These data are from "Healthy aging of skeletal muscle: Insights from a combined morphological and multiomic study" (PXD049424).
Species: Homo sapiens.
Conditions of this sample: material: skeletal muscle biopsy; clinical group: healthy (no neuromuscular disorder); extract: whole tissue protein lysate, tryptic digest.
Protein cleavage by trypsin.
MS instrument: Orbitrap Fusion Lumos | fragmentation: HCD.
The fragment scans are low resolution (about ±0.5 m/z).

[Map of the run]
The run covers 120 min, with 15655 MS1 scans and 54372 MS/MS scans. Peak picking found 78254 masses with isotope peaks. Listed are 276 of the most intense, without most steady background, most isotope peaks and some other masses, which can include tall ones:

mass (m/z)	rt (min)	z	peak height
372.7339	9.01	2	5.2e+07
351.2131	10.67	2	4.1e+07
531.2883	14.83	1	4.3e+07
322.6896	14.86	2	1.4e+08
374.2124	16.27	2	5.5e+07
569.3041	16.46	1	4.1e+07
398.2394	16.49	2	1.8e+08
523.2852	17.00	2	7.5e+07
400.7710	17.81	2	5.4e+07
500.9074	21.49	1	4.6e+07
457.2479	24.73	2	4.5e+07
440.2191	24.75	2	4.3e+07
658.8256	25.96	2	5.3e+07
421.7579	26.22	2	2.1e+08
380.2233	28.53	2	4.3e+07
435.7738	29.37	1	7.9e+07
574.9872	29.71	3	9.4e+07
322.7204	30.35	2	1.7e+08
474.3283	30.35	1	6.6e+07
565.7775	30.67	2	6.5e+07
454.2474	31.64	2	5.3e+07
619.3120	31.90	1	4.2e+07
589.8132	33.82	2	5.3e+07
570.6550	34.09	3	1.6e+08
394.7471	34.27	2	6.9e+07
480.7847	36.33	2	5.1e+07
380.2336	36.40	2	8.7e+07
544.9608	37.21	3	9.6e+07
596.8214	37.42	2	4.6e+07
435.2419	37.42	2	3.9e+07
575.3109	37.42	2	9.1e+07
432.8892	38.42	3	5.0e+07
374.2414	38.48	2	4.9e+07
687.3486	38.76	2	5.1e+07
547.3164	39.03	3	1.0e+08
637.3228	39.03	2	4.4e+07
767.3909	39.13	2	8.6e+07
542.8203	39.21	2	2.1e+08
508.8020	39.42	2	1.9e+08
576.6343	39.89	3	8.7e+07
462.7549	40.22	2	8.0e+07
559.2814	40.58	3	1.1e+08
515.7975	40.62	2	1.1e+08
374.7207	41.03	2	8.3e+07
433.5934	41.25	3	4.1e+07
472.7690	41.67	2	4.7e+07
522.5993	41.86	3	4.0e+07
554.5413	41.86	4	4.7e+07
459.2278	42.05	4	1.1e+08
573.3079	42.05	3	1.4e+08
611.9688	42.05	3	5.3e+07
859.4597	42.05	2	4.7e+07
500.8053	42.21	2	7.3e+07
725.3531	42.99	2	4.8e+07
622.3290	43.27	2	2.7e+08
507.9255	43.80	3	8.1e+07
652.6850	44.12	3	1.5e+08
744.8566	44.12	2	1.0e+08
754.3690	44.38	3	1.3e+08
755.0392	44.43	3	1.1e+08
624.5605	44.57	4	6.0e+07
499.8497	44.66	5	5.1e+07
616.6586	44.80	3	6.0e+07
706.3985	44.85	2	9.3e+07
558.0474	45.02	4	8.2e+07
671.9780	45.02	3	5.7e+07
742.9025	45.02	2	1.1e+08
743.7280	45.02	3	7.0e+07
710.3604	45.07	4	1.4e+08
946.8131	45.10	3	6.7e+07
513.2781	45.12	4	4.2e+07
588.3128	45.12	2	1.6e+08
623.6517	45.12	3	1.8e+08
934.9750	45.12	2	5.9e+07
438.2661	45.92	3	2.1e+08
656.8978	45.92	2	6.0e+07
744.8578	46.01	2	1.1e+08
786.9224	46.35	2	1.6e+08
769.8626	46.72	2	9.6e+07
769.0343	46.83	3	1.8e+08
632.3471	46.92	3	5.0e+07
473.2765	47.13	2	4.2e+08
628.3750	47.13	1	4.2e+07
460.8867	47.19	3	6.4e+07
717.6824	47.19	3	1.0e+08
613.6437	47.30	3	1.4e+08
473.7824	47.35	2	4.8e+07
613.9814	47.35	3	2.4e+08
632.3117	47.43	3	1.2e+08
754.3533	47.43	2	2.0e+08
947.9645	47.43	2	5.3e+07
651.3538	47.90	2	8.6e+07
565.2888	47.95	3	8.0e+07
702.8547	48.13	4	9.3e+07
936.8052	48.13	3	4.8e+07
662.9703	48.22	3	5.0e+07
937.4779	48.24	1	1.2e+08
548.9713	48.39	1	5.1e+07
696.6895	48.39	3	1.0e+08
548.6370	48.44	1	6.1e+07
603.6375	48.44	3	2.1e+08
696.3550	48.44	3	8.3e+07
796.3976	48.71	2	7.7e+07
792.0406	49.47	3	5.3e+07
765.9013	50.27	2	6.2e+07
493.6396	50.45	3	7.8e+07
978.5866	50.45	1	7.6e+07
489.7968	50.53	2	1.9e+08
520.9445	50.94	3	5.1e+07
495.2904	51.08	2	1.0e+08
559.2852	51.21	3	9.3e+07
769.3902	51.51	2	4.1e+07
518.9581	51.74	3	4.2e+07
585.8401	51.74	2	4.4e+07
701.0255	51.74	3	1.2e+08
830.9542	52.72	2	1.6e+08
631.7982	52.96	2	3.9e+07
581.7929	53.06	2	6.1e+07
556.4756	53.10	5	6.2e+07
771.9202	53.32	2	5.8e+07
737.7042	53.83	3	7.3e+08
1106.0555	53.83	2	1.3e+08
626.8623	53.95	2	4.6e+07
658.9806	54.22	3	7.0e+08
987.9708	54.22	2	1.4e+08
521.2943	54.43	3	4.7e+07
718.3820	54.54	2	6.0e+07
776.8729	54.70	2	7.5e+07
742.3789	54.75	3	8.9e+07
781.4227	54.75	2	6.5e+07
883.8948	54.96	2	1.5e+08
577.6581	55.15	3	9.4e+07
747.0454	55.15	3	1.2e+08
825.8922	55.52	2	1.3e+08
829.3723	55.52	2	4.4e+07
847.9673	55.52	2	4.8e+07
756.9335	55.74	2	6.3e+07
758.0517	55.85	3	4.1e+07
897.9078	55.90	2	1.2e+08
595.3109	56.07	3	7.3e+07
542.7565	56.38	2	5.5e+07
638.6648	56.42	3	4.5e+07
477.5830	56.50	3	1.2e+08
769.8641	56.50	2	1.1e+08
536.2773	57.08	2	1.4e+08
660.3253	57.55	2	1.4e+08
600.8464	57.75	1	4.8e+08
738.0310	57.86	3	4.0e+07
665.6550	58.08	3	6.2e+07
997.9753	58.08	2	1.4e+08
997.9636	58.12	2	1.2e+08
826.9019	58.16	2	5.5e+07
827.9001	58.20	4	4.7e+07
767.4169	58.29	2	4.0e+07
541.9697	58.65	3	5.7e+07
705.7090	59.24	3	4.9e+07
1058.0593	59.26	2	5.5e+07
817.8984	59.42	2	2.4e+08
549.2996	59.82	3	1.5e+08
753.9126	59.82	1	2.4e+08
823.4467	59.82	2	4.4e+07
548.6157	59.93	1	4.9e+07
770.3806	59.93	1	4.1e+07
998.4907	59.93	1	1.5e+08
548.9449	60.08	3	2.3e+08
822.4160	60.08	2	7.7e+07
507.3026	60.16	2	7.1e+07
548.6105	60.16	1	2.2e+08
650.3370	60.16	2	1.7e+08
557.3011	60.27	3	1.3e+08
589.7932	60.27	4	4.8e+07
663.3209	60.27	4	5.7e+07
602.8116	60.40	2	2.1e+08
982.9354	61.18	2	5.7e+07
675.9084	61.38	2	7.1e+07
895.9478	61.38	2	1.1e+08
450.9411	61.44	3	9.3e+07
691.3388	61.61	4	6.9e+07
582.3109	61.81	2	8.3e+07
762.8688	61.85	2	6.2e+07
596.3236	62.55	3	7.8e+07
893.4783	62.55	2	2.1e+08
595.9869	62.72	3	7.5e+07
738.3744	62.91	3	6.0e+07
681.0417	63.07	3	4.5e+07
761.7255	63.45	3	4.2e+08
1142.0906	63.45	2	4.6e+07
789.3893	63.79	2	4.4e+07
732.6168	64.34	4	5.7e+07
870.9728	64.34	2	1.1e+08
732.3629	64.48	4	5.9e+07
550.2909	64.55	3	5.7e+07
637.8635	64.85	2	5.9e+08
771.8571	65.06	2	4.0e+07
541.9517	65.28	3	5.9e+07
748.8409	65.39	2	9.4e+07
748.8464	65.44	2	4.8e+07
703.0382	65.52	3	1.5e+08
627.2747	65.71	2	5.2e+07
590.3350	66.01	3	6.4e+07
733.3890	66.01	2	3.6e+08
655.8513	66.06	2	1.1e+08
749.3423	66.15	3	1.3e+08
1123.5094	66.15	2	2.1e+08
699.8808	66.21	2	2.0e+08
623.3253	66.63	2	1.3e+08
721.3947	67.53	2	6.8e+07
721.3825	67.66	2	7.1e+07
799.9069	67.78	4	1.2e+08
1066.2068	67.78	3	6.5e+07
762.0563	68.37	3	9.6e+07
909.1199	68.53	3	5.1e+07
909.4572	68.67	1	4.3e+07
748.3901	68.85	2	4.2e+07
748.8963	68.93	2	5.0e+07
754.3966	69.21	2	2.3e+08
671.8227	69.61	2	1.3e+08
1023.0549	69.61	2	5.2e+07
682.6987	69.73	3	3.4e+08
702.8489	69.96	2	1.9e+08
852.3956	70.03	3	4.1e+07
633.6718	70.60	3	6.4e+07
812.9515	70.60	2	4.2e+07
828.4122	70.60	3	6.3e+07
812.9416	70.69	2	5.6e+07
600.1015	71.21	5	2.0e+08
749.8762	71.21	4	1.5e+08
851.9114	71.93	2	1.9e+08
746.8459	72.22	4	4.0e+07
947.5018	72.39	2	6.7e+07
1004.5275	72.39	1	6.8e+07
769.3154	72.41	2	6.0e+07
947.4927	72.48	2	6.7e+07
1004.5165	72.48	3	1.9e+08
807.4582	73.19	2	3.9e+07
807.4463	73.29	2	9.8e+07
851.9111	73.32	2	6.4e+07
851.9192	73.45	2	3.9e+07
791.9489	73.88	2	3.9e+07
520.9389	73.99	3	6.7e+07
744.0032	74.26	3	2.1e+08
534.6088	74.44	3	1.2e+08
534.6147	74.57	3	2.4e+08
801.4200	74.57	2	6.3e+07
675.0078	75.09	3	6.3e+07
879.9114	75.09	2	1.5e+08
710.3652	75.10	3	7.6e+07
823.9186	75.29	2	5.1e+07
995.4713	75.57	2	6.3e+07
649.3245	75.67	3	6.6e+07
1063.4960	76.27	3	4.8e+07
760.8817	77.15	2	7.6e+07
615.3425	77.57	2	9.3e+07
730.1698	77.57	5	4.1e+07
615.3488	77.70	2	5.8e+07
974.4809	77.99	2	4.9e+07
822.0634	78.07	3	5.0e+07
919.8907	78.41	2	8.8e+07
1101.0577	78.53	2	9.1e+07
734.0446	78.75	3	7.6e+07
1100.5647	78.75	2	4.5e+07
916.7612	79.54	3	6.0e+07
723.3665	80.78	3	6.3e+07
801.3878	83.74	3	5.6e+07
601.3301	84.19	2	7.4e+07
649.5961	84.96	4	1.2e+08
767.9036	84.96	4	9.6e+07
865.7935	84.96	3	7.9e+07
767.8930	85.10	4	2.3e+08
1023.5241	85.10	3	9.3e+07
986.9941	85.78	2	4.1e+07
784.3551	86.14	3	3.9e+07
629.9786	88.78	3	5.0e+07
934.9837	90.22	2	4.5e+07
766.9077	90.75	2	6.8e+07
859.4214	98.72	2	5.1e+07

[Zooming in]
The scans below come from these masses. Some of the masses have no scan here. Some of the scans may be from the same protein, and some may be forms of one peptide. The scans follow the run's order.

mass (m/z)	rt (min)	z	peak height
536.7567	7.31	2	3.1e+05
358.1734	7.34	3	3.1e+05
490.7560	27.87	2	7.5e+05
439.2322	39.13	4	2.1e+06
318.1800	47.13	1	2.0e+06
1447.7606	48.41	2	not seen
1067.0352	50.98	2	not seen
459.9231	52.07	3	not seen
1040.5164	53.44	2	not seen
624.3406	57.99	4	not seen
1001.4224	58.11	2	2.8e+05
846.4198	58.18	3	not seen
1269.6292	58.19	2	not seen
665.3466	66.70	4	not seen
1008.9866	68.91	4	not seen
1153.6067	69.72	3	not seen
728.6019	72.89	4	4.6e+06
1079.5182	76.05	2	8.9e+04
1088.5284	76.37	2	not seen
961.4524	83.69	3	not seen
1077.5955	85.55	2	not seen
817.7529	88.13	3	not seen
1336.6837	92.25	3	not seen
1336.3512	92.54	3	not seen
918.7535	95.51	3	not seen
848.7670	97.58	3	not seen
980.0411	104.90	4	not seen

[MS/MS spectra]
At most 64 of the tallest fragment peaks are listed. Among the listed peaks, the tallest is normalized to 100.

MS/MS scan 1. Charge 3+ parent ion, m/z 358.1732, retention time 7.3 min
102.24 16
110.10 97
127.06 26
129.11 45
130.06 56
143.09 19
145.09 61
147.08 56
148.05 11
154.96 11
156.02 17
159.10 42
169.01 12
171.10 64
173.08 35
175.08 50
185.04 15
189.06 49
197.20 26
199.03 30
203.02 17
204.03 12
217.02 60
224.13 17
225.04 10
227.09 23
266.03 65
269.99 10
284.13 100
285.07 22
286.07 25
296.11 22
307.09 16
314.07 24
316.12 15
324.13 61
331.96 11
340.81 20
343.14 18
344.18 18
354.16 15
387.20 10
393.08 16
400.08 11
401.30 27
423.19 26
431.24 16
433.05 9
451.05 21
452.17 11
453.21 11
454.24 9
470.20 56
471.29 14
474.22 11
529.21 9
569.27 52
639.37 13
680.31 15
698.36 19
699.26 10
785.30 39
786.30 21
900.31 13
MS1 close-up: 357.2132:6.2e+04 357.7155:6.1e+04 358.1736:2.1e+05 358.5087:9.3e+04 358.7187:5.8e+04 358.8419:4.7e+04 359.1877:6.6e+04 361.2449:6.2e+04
Candidates, best first:
- ATDSEVWHK	confident
Source protein: Titin (TTN, Q8WZ42)
Identified fragments:
imm. H: 110.10
y1-H2O: 129.11
y1-NH3: 130.06
a2: 145.09
y1: 147.08
imm. W: 159.10
b2: 173.08
y2-H2O: 266.03
y2: 284.13
y6^2: 393.08
y3: 470.20
y3 isotope: 471.29
y4: 569.27
y5: 698.36
y5 isotope: 699.26
y6: 785.30
y6 isotope: 786.30
y7: 900.31

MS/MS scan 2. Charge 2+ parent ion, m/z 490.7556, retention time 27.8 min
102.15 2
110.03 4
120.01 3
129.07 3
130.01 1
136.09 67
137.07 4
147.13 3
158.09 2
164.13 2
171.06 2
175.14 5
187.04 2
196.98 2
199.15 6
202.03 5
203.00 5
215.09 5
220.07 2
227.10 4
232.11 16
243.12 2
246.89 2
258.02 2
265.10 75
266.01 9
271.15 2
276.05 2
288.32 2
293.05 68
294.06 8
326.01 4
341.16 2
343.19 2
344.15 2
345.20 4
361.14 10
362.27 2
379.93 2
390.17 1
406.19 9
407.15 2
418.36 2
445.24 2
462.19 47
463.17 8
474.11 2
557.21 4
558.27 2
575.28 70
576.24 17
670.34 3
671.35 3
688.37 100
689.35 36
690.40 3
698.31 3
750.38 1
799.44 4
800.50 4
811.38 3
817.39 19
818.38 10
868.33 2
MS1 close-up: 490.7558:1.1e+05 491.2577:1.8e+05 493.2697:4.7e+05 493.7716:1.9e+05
Candidates, best first:
- YEILTEGR	confident
Source protein: Titin (TTN, Q8WZ42)
Identified fragments:
y1-NH3: 158.09
y1: 175.14
y2-NH3: 215.09
y2: 232.11
a2: 265.10
b2: 293.05
y3-H2O: 343.19
y3: 361.14
y3 isotope: 362.27
b3: 406.19
b3 isotope: 407.15
y4: 462.19
y4 isotope: 463.17
y5-H2O: 557.21
y5: 575.28
y5 isotope: 576.24
y6-H2O: 670.34
y6: 688.37
y6 isotope: 689.35
y7-H2O: 799.44
y7: 817.39
y7 isotope: 818.38

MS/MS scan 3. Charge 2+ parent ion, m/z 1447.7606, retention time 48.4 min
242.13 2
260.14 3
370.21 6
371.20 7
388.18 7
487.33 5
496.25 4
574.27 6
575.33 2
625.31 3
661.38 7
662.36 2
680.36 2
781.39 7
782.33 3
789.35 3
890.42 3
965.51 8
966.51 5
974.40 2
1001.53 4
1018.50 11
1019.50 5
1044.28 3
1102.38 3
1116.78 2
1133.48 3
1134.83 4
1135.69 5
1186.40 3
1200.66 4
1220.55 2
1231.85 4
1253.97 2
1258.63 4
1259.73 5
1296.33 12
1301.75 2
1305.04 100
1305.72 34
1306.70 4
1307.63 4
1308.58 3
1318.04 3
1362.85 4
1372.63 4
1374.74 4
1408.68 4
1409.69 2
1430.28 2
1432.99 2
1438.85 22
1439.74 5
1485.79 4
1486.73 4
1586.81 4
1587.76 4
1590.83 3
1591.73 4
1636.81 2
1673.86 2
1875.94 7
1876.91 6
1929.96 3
Candidates, best first:
- VADPIERPSPPVNLTSSDQ(+0.98)TQSSVQLK	tentative
- VADPIERPSPPVNLTSSDQTQSSVQLK at M+1	doubtful
- VADPIERPSPPVN(+0.98)LTSSDQTQSSVQLK	doubtful
Deamidation and a 13C precursor both add about 1 Da.
Source protein: Titin (TTN, Q8WZ42)
Identified fragments under the best match:
y2-H2O: 242.13
y2: 260.14
y3-H2O: 370.21
y3-NH3: 371.20
y3: 388.18
y4: 487.33
b5: 496.25
y5: 574.27
y5 isotope: 575.33
b6: 625.31
y6: 661.38
y6 isotope: 662.36
b7: 781.39
b7 isotope: 782.33
y7: 789.35
y8: 890.42
b9: 965.51
b9 isotope: 966.51
y9-H2O: 1001.53
y9: 1019.50
y21^2: 1135.69
b12: 1258.63
y24-H2O^2: 1296.33
y24^2: 1305.04
y12: 1308.58
y25^2: 1362.85
b13: 1372.63
prec-H2O^2: 1438.85
b14: 1485.79
b14 isotope: 1486.73
b15: 1586.81
b15 isotope: 1587.76
y15: 1636.81
b16: 1673.86
b18: 1875.94
b18 isotope: 1876.91
y18: 1929.96

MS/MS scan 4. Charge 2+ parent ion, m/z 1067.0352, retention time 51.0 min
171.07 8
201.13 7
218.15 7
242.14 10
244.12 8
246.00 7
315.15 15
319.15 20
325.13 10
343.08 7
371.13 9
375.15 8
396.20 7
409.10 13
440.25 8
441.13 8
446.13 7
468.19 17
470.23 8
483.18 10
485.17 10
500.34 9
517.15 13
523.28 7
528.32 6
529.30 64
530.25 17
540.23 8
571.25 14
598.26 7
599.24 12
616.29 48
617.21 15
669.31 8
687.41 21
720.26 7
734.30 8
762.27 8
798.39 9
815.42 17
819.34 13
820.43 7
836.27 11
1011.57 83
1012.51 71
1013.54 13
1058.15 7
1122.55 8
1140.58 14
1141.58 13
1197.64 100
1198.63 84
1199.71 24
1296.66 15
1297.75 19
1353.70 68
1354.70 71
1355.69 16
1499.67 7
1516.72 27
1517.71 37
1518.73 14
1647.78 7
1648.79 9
Candidates, best first:
- VAAEN(+0.98)MYGVGEPVQASPITAK	tentative
- VAAENMYGVGEPVQASPITAK at M+1	doubtful
Deamidation and a 13C precursor both add about 1 Da.
Source protein: Titin (TTN, Q8WZ42), if the peptide is right
Identified fragments under the best match:
b2: 171.07
y2-NH3: 201.13
y2: 218.15
b3: 242.14
y3: 319.15
a4: 343.08
b4: 371.13
b5-H2O: 468.19
y5: 529.30
y5 isotope: 530.25
y11^2: 571.25
y6-H2O: 598.26
y6: 616.29
b6: 617.21
y7-H2O: 669.31
y7: 687.41
b7-H2O: 762.27
y8-NH3: 798.39
y8: 815.42
b8-H2O: 819.34
y10: 1011.57
prec-H2O^2: 1058.15
y11: 1140.58
y12: 1197.64
y12 isotope: 1198.63
y13: 1296.66
y14: 1353.70
y14 isotope: 1354.70
y15: 1516.72
b15: 1517.71
b15 isotope: 1518.73
y16: 1647.78

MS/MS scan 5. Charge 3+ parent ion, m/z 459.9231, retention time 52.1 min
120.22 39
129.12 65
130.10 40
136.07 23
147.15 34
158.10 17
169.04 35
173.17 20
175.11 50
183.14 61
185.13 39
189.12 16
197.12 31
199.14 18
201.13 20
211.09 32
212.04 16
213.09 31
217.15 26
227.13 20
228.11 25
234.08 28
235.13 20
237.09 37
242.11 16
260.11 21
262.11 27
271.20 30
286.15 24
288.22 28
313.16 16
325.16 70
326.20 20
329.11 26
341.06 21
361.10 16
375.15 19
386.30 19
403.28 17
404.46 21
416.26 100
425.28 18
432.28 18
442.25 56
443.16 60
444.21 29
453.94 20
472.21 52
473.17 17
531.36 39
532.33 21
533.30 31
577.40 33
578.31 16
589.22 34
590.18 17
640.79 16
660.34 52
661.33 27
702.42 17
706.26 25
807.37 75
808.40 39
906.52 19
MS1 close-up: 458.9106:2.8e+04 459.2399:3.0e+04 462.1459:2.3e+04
Candidates, best first:
- PINFVFEDIRK	confident
Source protein: Titin (TTN, Q8WZ42)
Identified fragments:
imm. F: 120.22
y1-H2O: 129.12
y1: 147.15
a2: 183.14
b2: 211.09
b5^2 or y2-NH3: 286.15
b3: 325.16
y6^2: 404.46
y3: 416.26
b4: 472.21
b4 isotope: 473.17
y4: 531.36
y10^2: 640.79
y5: 660.34
y5 isotope: 661.33
y6: 807.37
y6 isotope: 808.40
y7: 906.52

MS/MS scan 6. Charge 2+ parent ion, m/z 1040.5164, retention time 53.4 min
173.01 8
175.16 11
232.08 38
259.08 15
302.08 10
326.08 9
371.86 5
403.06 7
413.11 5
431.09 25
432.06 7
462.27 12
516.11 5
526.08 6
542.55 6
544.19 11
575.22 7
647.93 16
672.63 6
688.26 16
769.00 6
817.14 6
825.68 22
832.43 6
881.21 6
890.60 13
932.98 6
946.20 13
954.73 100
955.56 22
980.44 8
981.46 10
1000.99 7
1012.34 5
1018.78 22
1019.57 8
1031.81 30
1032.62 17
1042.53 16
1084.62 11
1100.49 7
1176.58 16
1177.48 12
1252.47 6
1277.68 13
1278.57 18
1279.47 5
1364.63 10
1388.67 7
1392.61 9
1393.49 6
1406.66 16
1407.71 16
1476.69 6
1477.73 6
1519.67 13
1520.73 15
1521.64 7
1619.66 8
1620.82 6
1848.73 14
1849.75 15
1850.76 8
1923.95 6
Compared with scan 2, the neutral mass is about 1099.52 Da heavier. Recurring here: scan 2's y1, y2, y4, y5 and y6. Shifted by that mass: scan 2's b2 to 1392.61 (b12 here).
Candidates, best first:
- GDEEIIETGRYEILTEGR	confident
Source protein: Titin (TTN, Q8WZ42)
Identified fragments:
b2: 173.01
y1: 175.16
y2: 232.08
b3: 302.08
a4: 403.06
b4-H2O: 413.11
b4: 431.09
b4 isotope: 432.06
y4: 462.27
a5: 516.11
b5-H2O: 526.08
b5: 544.19
y5: 575.22
y11^2: 647.93
y6: 688.26
y13^2: 769.00
y14^2: 825.68
y16^2: 954.73
y8: 980.44
y17^2: 1012.34
prec-H2O^2: 1031.81
b10: 1100.49
y10-NH3: 1176.58
y10-NH3 isotope: 1177.48
y11-NH3: 1277.68
a12: 1364.63
b12: 1392.61
b12 isotope: 1393.49
y12-NH3: 1406.66
y12-NH3 isotope: 1407.71
a13: 1477.73
y13-NH3: 1519.67
y13-NH3 isotope: 1520.73
b16: 1848.73
b16 isotope: 1849.75

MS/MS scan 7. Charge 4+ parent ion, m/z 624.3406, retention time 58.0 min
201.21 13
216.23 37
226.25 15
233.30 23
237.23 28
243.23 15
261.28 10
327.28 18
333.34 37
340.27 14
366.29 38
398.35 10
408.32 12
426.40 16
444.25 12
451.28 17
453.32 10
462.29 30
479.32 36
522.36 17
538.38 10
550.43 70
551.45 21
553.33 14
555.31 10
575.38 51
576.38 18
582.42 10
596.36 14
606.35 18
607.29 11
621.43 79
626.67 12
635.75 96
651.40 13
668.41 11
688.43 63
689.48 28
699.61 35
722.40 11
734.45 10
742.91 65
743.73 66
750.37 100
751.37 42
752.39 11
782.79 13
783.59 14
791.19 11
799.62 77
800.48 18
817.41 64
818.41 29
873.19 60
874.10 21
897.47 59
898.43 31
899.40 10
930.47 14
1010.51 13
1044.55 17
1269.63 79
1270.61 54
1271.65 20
Candidates, best first:
- VHELAAEFISKPQNLEILEGEK	fairly confident
Source protein: Titin (TTN, Q8WZ42)
Identified fragments:
b2: 237.23
y3: 333.34
b3: 366.29
y4-H2O: 444.25
a4: 451.28
y4: 462.29
b4: 479.32
a5 or b14^3: 522.36
b5: 550.43
b5 isotope: 551.45
y5: 575.38
y5 isotope: 576.38
y15^3: 582.42
b6: 621.43
y11^2: 635.75
y6: 688.43
y6 isotope: 689.48
y12^2: 699.61
y13^2: 742.91
b7: 750.37
b7 isotope: 751.37
y14^2: 799.62
y7: 817.41
y7 isotope: 818.41
y15^2: 873.19
b8: 897.47
b8 isotope: 898.43
y8: 930.47
b9: 1010.51
y9: 1044.55
y11: 1269.63
y11 isotope: 1270.61

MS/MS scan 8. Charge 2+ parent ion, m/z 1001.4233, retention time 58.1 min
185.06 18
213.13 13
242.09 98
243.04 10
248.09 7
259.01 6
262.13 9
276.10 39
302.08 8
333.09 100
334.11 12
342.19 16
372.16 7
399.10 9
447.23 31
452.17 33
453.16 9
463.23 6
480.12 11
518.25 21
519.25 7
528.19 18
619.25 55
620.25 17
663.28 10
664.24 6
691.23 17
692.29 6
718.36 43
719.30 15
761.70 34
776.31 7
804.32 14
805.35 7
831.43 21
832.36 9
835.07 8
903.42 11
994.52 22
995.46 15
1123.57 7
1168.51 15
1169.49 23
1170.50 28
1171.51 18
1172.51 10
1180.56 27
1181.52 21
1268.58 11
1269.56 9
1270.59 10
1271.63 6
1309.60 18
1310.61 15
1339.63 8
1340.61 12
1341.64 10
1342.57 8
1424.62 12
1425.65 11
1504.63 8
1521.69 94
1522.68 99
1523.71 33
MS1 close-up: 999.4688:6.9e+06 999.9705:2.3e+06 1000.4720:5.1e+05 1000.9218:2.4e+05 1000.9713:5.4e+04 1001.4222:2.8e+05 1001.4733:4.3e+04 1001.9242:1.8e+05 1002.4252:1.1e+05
Candidates, best first:
- DC(+57.02)GFPDEGEYIVTAGQDK at M+1	tentative
Source protein: Titin (TTN, Q8WZ42), if the peptide is right
Identified fragments:
a2: 248.09
b2-NH3: 259.01
y2: 262.13
b2: 276.10
b3: 333.09
y3-H2O: 372.16
y4: 447.23
a4: 452.17
b4: 480.12
y5: 518.25
y5 isotope: 519.25
y6: 619.25
y6 isotope: 620.25
y7: 718.36
y7 isotope: 719.30
y14^2: 761.70
y8: 831.43
y8 isotope: 832.36
y15^2: 835.07
y9: 994.52
y9 isotope: 995.46
y10: 1123.57
b10: 1170.50
b10 isotope: 1171.51
y11: 1180.56
y11 isotope: 1181.52
y12: 1309.60
y12 isotope: 1310.61
y13: 1424.62
y13 isotope: 1425.65
y14-NH3: 1504.63
y14: 1521.69
y14 isotope: 1522.68

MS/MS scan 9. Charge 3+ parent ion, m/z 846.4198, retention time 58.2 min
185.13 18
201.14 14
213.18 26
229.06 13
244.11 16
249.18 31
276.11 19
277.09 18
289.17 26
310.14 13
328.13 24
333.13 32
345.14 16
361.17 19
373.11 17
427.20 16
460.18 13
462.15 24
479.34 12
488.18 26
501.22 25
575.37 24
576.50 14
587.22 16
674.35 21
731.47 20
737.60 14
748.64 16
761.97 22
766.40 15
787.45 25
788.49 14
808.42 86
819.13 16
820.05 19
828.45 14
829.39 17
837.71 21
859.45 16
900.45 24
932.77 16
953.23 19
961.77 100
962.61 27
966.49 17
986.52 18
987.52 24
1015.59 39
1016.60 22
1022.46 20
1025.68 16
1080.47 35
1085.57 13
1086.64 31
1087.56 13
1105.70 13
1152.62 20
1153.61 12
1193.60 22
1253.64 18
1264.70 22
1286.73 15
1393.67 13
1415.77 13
Candidates, best first:
- DPDC(+57.02)KPTIDLETHDIIVIEGEK	confident
Source protein: Titin (TTN, Q8WZ42)
Identified fragments:
a2: 185.13
b2: 213.18
y2: 276.11
b3-H2O: 310.14
b3: 328.13
y3: 333.13
a4: 460.18
y4: 462.15
b4: 488.18
y5: 575.37
y6: 674.35
y19^3: 737.60
y13^2: 748.64
b13^2: 761.97
y7: 787.45
y7 isotope: 788.49
y21^3: 808.42
y8: 900.45
b16^2: 932.77
y17^2: 961.77
y9: 1015.59
y9 isotope: 1016.60
y18^2: 1025.68
y19^2: 1105.70
y10: 1152.62
y10 isotope: 1153.61
y11: 1253.64

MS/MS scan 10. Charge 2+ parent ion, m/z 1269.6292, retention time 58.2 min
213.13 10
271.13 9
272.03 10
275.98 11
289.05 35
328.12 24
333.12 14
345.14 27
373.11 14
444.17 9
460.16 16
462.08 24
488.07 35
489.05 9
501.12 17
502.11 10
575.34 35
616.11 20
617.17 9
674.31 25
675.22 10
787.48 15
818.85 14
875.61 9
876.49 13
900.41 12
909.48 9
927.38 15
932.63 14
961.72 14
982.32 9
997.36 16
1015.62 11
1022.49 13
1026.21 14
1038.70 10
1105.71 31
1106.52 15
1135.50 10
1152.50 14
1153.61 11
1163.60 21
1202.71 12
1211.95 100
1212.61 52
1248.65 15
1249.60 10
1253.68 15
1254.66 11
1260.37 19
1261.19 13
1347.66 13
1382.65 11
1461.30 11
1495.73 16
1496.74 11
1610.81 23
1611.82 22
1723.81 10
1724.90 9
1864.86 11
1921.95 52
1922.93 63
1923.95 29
Candidates, best first:
- DPDC(+57.02)KPTIDLETHDIIVIEGEK at M+1	confident
Source protein: Titin (TTN, Q8WZ42)
Identified fragments:
b2: 213.13
y2: 275.98
b3: 328.12
y3: 333.12
y4-H2O: 444.17
a4: 460.16
y4: 462.08
b4: 488.07
b4 isotope: 489.05
y5: 575.34
b5: 616.11
b5 isotope: 617.17
y6: 674.31
y6 isotope: 675.22
y7: 787.48
y8: 900.41
b8-H2O: 909.48
b8: 927.38
b16^2: 932.63
y17^2: 961.72
y9: 1015.62
b18^2: 1038.70
y19^2: 1105.71
y10-NH3: 1135.50
y10: 1152.50
y10 isotope: 1153.61
y21-H2O^2: 1202.71
y21^2: 1211.95
y11: 1253.68
y11 isotope: 1254.66
prec-H2O^2: 1260.37
y12: 1382.65
y13: 1495.73
y13 isotope: 1496.74
y14: 1610.81
y14 isotope: 1611.82
y15: 1723.81
y15 isotope: 1724.90
y17: 1921.95
y17 isotope: 1922.93

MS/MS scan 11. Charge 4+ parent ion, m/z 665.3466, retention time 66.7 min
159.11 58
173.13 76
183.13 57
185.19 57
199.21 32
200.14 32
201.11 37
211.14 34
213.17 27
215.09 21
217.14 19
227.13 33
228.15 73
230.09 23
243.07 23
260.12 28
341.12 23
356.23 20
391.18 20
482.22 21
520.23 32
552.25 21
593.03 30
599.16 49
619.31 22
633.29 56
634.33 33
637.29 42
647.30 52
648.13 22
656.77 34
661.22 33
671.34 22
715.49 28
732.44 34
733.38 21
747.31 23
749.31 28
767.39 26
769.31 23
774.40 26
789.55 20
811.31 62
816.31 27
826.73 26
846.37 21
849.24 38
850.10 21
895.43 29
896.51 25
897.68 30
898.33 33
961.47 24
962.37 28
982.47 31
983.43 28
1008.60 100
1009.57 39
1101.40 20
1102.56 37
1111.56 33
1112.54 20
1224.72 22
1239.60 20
Candidates, best first:
- LNWTKPEHDGGAKIESYVIEMLK	confident
Source protein: Titin (TTN, Q8WZ42)
Identified fragments:
imm. W: 159.11
a2: 200.14
b2: 228.15
y2-NH3: 243.07
y2: 260.12
y3: 391.18
y4: 520.23
y5: 633.29
prec-H2O^4: 661.22
y6-NH3 or y19^3: 715.49
y6: 732.44
y6 isotope: 733.38
y20^3: 749.31
y14^2: 769.31
b14^2: 774.40
y21^3: 811.31
y22^3: 849.24
y7 or y16^2: 895.43
y8: 982.47
y18^2: 1008.60
y9: 1111.56
y9 isotope: 1112.54
y10: 1224.72

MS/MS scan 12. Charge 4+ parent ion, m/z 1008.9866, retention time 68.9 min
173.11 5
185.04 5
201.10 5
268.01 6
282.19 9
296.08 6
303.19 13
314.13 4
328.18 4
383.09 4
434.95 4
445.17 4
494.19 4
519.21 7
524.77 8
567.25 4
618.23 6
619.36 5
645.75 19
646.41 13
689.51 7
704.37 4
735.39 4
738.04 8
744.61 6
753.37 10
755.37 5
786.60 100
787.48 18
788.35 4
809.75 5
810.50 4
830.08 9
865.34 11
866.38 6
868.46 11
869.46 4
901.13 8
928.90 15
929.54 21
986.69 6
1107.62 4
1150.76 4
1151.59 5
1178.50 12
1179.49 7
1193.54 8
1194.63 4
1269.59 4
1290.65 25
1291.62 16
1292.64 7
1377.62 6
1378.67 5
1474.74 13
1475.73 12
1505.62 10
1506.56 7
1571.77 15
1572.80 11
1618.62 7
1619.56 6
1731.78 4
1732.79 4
Candidates, best first:
- AEN(+0.98)EAGVGHPSEPTEILSIEDPTSPPSPPLDLHVTDAGR	doubtful
- AENEAGVGHPSEPTEILSIEDPTSPPSPPLDLHVTDAGR at M+1	doubtful
Source protein: Titin (TTN, Q8WZ42), if the peptide is right
Identified fragments under the best match:
a2: 173.11
b2: 201.10
y3: 303.19
y8^2: 434.95
b4: 445.17
y5: 519.21
y6: 618.23
y12^2: 645.75
y14^2: 738.04
y7: 755.37
y15^2: 786.60
b16^2: 810.50
y16^2: 830.08
y8: 868.46
y8 isotope: 869.46
y18^2: 928.90
y19^2: 986.69
y21^2: 1107.62
y11: 1193.54
y11 isotope: 1194.63
y12: 1290.65
y12 isotope: 1291.62
y14: 1474.74
y14 isotope: 1475.73
y15: 1571.77
y15 isotope: 1572.80
b17: 1732.79

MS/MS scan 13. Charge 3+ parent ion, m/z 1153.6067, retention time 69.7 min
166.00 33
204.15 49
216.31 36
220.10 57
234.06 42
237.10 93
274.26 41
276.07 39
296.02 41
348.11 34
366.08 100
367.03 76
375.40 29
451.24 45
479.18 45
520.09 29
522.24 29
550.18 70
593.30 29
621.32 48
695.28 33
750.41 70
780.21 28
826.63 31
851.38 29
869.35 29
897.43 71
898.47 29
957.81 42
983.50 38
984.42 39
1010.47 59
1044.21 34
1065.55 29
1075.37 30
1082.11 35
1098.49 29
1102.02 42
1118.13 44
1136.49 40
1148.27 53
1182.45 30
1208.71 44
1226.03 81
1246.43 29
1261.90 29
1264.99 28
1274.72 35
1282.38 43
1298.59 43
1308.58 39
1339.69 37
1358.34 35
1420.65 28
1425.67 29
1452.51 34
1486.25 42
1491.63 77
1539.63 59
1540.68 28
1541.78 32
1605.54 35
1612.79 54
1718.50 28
Compared with scan 7, this peptide measures about 964.46 Da heavier. The peaks in common include that scan's b2, b3, b4, b5, b6, b7, b8 and b9. Shifted by that mass: scan 7's y5 to 1539.63 (y14 here).
Candidates, best first:
- VHELAAEFISKPQNLEILEGEKAEFVCSISK	fairly confident
Source protein: Titin (TTN, Q8WZ42)
Identified fragments:
y2: 234.06
b2: 237.10
b5^2: 276.07
b3-H2O: 348.11
b3: 366.08
b7^2: 375.40
b4: 479.18
a5: 522.24
b5: 550.18
a6: 593.30
b6: 621.32
b7: 750.41
a8: 869.35
b8: 897.43
b8 isotope: 898.47
y9: 983.50
b9: 1010.47
b23-H2O^2: 1264.99
y14: 1539.63
y14 isotope: 1540.68

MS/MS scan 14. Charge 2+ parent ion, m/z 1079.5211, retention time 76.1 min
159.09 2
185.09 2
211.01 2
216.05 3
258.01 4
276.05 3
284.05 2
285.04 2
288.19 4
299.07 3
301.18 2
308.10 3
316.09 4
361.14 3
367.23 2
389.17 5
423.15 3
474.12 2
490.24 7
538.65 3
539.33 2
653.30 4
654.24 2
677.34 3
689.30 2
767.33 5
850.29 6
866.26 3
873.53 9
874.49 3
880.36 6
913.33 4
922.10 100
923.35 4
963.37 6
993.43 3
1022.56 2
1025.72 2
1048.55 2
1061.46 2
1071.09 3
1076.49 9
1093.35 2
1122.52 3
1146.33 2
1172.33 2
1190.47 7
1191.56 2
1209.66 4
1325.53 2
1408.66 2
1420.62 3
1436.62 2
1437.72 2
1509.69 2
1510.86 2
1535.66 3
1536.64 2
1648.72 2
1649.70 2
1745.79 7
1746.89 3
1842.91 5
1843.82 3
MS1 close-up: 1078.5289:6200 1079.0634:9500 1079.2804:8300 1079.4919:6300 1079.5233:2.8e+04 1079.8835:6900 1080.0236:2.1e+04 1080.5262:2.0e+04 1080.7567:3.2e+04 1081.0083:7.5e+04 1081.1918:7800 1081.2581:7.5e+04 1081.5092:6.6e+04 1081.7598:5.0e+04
Candidates, best first:
- WEPPLDD(-18.01)GGSEIINYTLEK	tentative
- WEPPLD(-18.01)DGGSEIINYTLEK	doubtful
- WEPPLDDGGS(-18.01)EIINYTLEK	doubtful
Same sequence; the site is what is uncertain.
Source protein: Titin (TTN, Q8WZ42)
Identified fragments under the best match:
y2-H2O: 258.01
y2: 276.05
a2: 288.19
b2-NH3: 299.07
b2: 316.09
y3: 389.17
y4: 490.24
y5: 653.30
y5 isotope: 654.24
y6: 767.33
y16^2: 873.53
y7: 880.36
y17^2: 922.10
y8: 993.43
y9: 1122.52
y10: 1209.66
y13: 1420.62
y14: 1535.66
y14 isotope: 1536.64
y16: 1745.79
y16 isotope: 1746.89
y17: 1842.91
y17 isotope: 1843.82

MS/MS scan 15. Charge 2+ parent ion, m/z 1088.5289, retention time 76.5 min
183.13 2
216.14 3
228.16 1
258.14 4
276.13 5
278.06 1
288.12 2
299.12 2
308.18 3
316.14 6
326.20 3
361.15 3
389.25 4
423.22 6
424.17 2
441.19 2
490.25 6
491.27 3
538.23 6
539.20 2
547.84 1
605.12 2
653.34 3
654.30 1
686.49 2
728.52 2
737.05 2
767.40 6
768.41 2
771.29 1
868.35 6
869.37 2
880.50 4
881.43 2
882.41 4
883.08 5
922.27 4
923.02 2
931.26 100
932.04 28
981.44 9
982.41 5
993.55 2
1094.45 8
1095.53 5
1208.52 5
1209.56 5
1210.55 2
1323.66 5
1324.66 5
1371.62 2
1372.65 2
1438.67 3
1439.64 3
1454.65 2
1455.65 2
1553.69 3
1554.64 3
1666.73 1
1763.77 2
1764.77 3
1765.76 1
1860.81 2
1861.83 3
Candidates, best first:
- WEPPLDDGGSEIINYTLEK	confident
Source protein: Titin (TTN, Q8WZ42)
Identified fragments:
y2-H2O: 258.14
y2: 276.13
a2: 288.12
b2: 316.14
y3: 389.25
y4: 490.25
y5: 653.34
y5 isotope: 654.30
y6: 767.40
y6 isotope: 768.41
y7: 880.50
y7 isotope: 881.43
y17^2: 931.26
y8: 993.55
y12: 1323.66
y12 isotope: 1324.66
y13: 1438.67
y13 isotope: 1439.64
y14: 1553.69
y14 isotope: 1554.64
y16: 1763.77

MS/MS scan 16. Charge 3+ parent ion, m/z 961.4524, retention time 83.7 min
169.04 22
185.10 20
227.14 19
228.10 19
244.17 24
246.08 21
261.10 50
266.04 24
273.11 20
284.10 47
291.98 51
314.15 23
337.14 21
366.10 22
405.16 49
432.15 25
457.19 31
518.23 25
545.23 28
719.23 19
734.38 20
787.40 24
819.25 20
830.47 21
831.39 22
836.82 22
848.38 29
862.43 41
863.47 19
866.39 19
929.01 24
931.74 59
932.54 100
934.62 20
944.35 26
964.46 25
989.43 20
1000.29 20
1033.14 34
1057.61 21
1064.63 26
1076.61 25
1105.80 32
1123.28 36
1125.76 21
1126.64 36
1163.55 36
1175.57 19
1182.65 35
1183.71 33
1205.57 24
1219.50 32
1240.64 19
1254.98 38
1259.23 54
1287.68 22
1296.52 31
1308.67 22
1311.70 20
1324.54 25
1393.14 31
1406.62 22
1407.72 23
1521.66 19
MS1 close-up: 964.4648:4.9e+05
Candidates, best first:
- MC(+57.02)LLNWSDPEDDGGSEITGFIIERK	confident
Source protein: Titin (TTN, Q8WZ42)
Identified fragments:
y4^2: 273.11
b2: 291.98
b3: 405.16
y3: 432.15
b4: 518.23
y4: 545.23
y15^2: 819.25
b15-H2O^2: 830.47
y7: 862.43
y7 isotope: 863.47
y17^2: 931.74
y18^2: 989.43
y19^2: 1033.14
y9: 1076.61
y20^2: 1125.76
y10: 1205.57
y23^2: 1296.52
y13: 1406.62
y13 isotope: 1407.72
y14: 1521.66

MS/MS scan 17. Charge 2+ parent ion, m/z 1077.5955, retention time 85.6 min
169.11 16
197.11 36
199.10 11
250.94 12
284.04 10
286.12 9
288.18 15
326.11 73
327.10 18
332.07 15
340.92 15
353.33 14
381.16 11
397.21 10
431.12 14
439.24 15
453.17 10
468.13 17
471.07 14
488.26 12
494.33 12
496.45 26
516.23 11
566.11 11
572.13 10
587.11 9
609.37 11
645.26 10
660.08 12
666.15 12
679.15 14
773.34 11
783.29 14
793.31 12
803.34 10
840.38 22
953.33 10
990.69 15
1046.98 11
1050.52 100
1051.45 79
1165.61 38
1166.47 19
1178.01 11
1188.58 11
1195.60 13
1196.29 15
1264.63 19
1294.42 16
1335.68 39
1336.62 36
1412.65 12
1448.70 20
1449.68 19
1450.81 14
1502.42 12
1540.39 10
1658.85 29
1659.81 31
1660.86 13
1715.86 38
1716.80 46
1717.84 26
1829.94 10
Candidates, best first:
- PVEIGPILAVDPLGPPTSPER	confident
Source protein: Titin (TTN, Q8WZ42)
Identified fragments:
a2: 169.11
b2: 197.11
y2-H2O: 286.12
b3: 326.11
b4: 439.24
y4: 488.26
y7: 783.29
y8: 840.38
y9: 953.33
y10: 1050.52
y10 isotope: 1051.45
y11: 1165.61
y11 isotope: 1166.47
y12: 1264.63
y13: 1335.68
y13 isotope: 1336.62
y14: 1448.70
y14 isotope: 1449.68
y16: 1658.85
y16 isotope: 1659.81
y17: 1715.86
y17 isotope: 1716.80

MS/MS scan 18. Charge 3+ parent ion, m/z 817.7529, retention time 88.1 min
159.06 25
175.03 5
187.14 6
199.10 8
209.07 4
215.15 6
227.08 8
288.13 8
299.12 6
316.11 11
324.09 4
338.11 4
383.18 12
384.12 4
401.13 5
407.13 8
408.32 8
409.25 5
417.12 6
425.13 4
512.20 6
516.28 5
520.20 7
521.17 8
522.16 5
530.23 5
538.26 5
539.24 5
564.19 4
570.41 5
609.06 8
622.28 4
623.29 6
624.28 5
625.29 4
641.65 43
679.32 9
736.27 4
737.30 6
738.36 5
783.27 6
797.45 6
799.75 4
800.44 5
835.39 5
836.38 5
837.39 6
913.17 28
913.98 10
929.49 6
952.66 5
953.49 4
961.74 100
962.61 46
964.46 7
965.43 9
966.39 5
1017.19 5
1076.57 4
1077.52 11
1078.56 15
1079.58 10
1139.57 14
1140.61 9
Candidates, best first:
- LTWEPPEFD(-18.01)GGTPILHYVLER	tentative
- LTWEPPEFDGGT(-18.01)PILHYVLER	doubtful
- LTWEPPE(-18.01)FDGGTPILHYVLER	doubtful
Same sequence; the site is what is uncertain.
Source protein: Titin (TTN, Q8WZ42)
Identified fragments under the best match:
imm. W: 159.06
y1: 175.03
a2: 187.14
b2: 215.15
b3-H2O: 383.18
b3-H2O isotope: 384.12
b3: 401.13
y3: 417.12
y4: 516.28
b4: 530.23
y17^3: 641.65
y5: 679.32
b7-H2O: 835.39
y16^2: 913.17
y7: 929.49
y17^2: 961.74
y9: 1139.57
y9 isotope: 1140.61

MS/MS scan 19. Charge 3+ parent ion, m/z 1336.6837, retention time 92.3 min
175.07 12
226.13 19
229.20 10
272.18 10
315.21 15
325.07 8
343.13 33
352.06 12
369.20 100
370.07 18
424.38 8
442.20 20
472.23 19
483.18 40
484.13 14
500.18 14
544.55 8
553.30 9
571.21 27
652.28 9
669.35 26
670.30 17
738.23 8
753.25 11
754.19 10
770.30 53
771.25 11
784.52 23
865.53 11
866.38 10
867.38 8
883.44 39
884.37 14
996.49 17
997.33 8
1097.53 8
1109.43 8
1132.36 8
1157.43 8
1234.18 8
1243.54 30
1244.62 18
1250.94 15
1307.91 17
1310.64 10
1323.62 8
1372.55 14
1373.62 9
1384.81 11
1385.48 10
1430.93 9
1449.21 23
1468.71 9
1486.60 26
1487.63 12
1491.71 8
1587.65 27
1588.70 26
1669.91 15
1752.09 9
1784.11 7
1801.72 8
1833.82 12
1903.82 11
Candidates, best first:
- ATAVVEVNVLDKPGPPAAFDITDVTNESC(+57.02)LLTWN(+0.98)PPR	doubtful
- ATAVVEVN(+0.98)VLDKPGPPAAFDITDVTNESC(+57.02)LLTWNPPR	doubtful
Same sequence; the site is what is uncertain.
Source protein: Titin (TTN, Q8WZ42), if the peptide is right
Identified fragments under the best match:
y1: 175.07
b3-H2O: 226.13
y2: 272.18
b4-H2O: 325.07
b4: 343.13
y3-NH3: 352.06
y3: 369.20
y3 isotope: 370.07
b5: 442.20
b6-H2O: 553.30
b6: 571.21
b7-H2O or y5-H2O: 652.28
b13^2: 669.35
y5 or b7: 670.30
y6-H2O: 753.25
b18^2: 865.53
b9: 883.44
y7: 884.37
b10 or b20^2: 996.49
y9: 1157.43
y11: 1373.62
y25^2: 1385.48
y26^2: 1449.21
y12: 1487.63
y13: 1588.70
y30^2 or b32^2: 1669.91
y32^2: 1784.11
y33^2: 1833.82
y16: 1903.82

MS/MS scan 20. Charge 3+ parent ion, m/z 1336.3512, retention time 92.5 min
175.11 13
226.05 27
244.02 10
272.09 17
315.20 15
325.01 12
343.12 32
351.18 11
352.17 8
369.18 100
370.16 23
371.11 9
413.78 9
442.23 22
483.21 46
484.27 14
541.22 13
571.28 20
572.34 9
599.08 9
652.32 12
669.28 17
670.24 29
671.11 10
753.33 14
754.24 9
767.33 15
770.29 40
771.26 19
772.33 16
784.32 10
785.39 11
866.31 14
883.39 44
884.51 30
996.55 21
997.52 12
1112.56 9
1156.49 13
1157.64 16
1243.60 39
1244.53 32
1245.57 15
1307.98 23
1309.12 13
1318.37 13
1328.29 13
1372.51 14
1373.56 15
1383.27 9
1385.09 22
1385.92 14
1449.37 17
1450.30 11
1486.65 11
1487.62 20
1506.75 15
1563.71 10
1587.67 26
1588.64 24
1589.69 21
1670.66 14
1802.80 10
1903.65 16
Candidates, best first:
- ATAVVEVNVLDKPGPPAAFDITDVTNESC(+57.02)LLTWNPPR	confident
Source protein: Titin (TTN, Q8WZ42)
Identified fragments:
y1: 175.11
b3-H2O: 226.05
b3: 244.02
y2: 272.09
b4: 343.12
y3-H2O: 351.18
y3: 369.18
y3 isotope: 370.16
b5: 442.23
y4: 483.21
y4 isotope: 484.27
b6: 571.28
b6 isotope: 572.34
b7-H2O or y5-NH3: 652.32
y5: 669.28
b7: 670.24
b7 isotope: 671.11
y6-NH3: 753.33
y6-NH3 isotope: 754.24
b8-NH3: 767.33
y6: 770.29
y6 isotope: 771.26
b8: 784.32
b9-NH3 or y7-NH3: 866.31
y7 or b9: 883.39
b10 or y8: 996.55
y9: 1156.49
y10: 1243.60
y10 isotope: 1244.53
y23^2: 1307.98
b26^2: 1318.37
y11: 1372.51
y25^2: 1385.09
y12: 1486.65
y13: 1587.67
y13 isotope: 1588.64

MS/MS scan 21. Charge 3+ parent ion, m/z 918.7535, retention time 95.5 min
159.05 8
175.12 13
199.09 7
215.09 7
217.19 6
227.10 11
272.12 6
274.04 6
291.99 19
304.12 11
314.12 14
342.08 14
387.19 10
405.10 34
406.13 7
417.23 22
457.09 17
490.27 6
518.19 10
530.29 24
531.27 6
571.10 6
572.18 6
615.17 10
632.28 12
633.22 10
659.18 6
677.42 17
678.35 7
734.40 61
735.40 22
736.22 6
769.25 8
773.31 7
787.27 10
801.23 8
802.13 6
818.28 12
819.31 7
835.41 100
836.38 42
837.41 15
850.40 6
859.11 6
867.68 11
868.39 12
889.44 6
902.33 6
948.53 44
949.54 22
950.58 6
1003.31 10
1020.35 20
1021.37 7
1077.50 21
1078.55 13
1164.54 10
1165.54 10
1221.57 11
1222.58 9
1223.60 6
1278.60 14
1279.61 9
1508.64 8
Compared with scan 16, the neutral mass is about 128.10 Da lighter. The peaks in common include scan 16's b2, b3 and b4. Shifted by that mass: that scan's y3 to 304.12 (y2 here), y4 to 417.23 (y3 here), y7 to 734.40 (y6 here), y9 to 948.53 (y8 here), y10 to 1077.50 (y9 here).
Candidates, best first:
- MC(+57.02)LLNWSDPEDDGGSEITGFIIER	confident
Source protein: Titin (TTN, Q8WZ42)
Identified fragments:
imm. W: 159.05
y1: 175.12
b2-H2O: 274.04
b2: 291.99
y2: 304.12
b3-H2O: 387.19
b3: 405.10
b3 isotope: 406.13
y3: 417.23
a4: 490.27
b4: 518.19
y4: 530.29
y4 isotope: 531.27
b5-NH3: 615.17
b5: 632.28
y5: 677.42
y5 isotope: 678.35
y6: 734.40
y6 isotope: 735.40
b14-H2O^2 or b14-NH3^2: 787.27
b6-NH3: 801.23
b6: 818.28
y7: 835.41
y7 isotope: 836.38
y16^2: 868.39
y8: 948.53
y8 isotope: 949.54
b8-NH3: 1003.31
b8: 1020.35
b8 isotope: 1021.37
y9: 1077.50
y9 isotope: 1078.55
y10: 1164.54
y11: 1221.57
y11 isotope: 1222.58
y12: 1278.60
y12 isotope: 1279.61
y14: 1508.64

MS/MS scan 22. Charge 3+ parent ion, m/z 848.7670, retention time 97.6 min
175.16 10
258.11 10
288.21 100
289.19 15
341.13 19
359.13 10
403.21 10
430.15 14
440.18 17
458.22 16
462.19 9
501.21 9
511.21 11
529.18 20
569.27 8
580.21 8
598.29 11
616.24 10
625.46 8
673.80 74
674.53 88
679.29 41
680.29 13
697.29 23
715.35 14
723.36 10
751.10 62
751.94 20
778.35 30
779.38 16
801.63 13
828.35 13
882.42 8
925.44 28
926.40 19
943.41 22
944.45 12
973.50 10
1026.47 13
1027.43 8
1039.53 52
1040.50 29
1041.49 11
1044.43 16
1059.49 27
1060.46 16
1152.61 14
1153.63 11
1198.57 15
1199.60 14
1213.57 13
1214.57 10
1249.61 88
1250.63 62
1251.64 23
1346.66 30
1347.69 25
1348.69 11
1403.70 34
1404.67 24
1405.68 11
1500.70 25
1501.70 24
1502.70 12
Candidates, best first:
- APC(+57.02)TVSVLDTPGPPINFVFEDIR	confident
Source protein: Titin (TTN, Q8WZ42)
Identified fragments:
y1: 175.16
y2: 288.21
y3: 403.21
b4: 430.15
a5: 501.21
b5-H2O: 511.21
b5: 529.18
b6-H2O: 598.29
b6: 616.24
y10^2: 625.46
y11^2: 673.80
y5: 679.29
y5 isotope: 680.29
b7-H2O or b14^2: 697.29
b7: 715.35
y13^2: 751.10
y6: 778.35
y6 isotope: 779.38
y14^2 or b16-H2O^2: 801.63
b8: 828.35
y7: 925.44
y7 isotope: 926.40
b9: 943.41
b9 isotope: 944.45
b10-H2O: 1026.47
b10-H2O isotope: 1027.43
y8: 1039.53
y8 isotope: 1040.50
b10: 1044.43
y9: 1152.61
y9 isotope: 1153.63
b12: 1198.57
b12 isotope: 1199.60
y10: 1249.61
y10 isotope: 1250.63
y11: 1346.66
y11 isotope: 1347.69
y12: 1403.70
y12 isotope: 1404.67
y13: 1500.70
y13 isotope: 1501.70

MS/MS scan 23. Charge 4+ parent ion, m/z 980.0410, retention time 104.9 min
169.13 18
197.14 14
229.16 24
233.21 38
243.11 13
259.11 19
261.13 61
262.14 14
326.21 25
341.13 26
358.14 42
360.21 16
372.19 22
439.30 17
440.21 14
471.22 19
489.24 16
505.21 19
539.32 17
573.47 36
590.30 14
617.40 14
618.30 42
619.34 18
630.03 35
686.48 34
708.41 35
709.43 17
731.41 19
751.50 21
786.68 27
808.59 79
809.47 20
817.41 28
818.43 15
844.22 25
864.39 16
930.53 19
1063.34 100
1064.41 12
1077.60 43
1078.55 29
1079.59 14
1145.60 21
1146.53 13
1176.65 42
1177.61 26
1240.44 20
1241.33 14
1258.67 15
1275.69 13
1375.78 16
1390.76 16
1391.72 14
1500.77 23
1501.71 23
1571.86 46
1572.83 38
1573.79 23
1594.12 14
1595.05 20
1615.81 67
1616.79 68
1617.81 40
Candidates, best first:
- LFVEEIPVEIIRPPQDILEAPGADVVFLAELNKDK	confident
Source protein: Titin (TTN, Q8WZ42)
Identified fragments:
a2: 233.21
b2-H2O: 243.11
b2: 261.13
y2: 262.14
b3: 360.21
y3-H2O: 372.19
b4-H2O: 471.22
b4: 489.24
y9^2: 539.32
a5: 590.30
y5: 617.40
b5: 618.30
b5 isotope: 619.34
b6: 731.41
y15^2: 808.59
y7: 817.41
y7 isotope: 818.43
y16^2: 844.22
y8: 930.53
y29^3: 1063.34
y9: 1077.60
y9 isotope: 1078.55
y10: 1176.65
y10 isotope: 1177.61
y23^2: 1240.44
y11-NH3: 1258.67
y11: 1275.69
y12: 1390.76
y12 isotope: 1391.72
y14-H2O: 1500.77
y14-H2O isotope: 1501.71
y29^2: 1594.12
y15: 1615.81
y15 isotope: 1616.79

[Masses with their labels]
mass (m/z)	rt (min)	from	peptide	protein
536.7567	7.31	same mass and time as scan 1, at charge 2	ATDSEVWHK	TTN
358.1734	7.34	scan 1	ATDSEVWHK	TTN
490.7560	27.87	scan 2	YEILTEGR	TTN
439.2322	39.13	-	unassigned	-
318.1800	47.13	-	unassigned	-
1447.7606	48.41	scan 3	VADPIERPSPPVNLTSSDQ(+0.98)TQSSVQLK (uncertain)	TTN
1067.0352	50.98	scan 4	VAAEN(+0.98)MYGVGEPVQASPITAK (only a guess)	TTN, if the peptide is right
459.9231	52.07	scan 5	PINFVFEDIRK	TTN
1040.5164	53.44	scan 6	GDEEIIETGRYEILTEGR	TTN
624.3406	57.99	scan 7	VHELAAEFISKPQNLEILEGEK	TTN
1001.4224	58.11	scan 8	DC(+57.02)GFPDEGEYIVTAGQDK at M+1 (only a guess)	TTN, if the peptide is right
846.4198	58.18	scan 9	DPDC(+57.02)KPTIDLETHDIIVIEGEK	TTN
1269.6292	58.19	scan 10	DPDC(+57.02)KPTIDLETHDIIVIEGEK at M+1	TTN
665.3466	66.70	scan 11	LNWTKPEHDGGAKIESYVIEMLK	TTN
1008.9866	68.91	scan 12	AEN(+0.98)EAGVGHPSEPTEILSIEDPTSPPSPPLDLHVTDAGR (only a guess)	TTN, if the peptide is right
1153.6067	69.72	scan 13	VHELAAEFISKPQNLEILEGEKAEFVCSISK	TTN
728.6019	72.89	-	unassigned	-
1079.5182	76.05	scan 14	WEPPLDD(-18.01)GGSEIINYTLEK (site uncertain)	TTN
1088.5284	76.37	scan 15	WEPPLDDGGSEIINYTLEK	TTN
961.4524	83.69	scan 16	MC(+57.02)LLNWSDPEDDGGSEITGFIIERK	TTN
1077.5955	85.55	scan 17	PVEIGPILAVDPLGPPTSPER	TTN
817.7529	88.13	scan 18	LTWEPPEFD(-18.01)GGTPILHYVLER (site uncertain)	TTN
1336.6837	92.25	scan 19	ATAVVEVNVLDKPGPPAAFDITDVTNESC(+57.02)LLTWN(+0.98)PPR (only a guess)	TTN, if the peptide is right
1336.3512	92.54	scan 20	ATAVVEVNVLDKPGPPAAFDITDVTNESC(+57.02)LLTWNPPR	TTN
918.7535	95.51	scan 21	MC(+57.02)LLNWSDPEDDGGSEITGFIIER	TTN
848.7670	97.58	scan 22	APC(+57.02)TVSVLDTPGPPINFVFEDIR	TTN
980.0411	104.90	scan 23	LFVEEIPVEIIRPPQDILEAPGADVVFLAELNKDK	TTN

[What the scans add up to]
- Scans 1, 2, 3, 5, 6, 7, 9, 10, 11, 13, 14, 15, 16, 17, 18, 20, 21, 22 and 23: 17 peptides of Titin (TTN, Q8WZ42). These scans cover residues 13425-13442, 13474-13504, 13832-13866, 14212-14238, 14699-14735, 14751-14759, 14929-14951, 15309-15330, 15425-15445, 15719-15742, 15749-15767, 16139-16163 and 16207-16227 of its 34350 residues. Scans 4, 8, 12 and 19 may belong here too.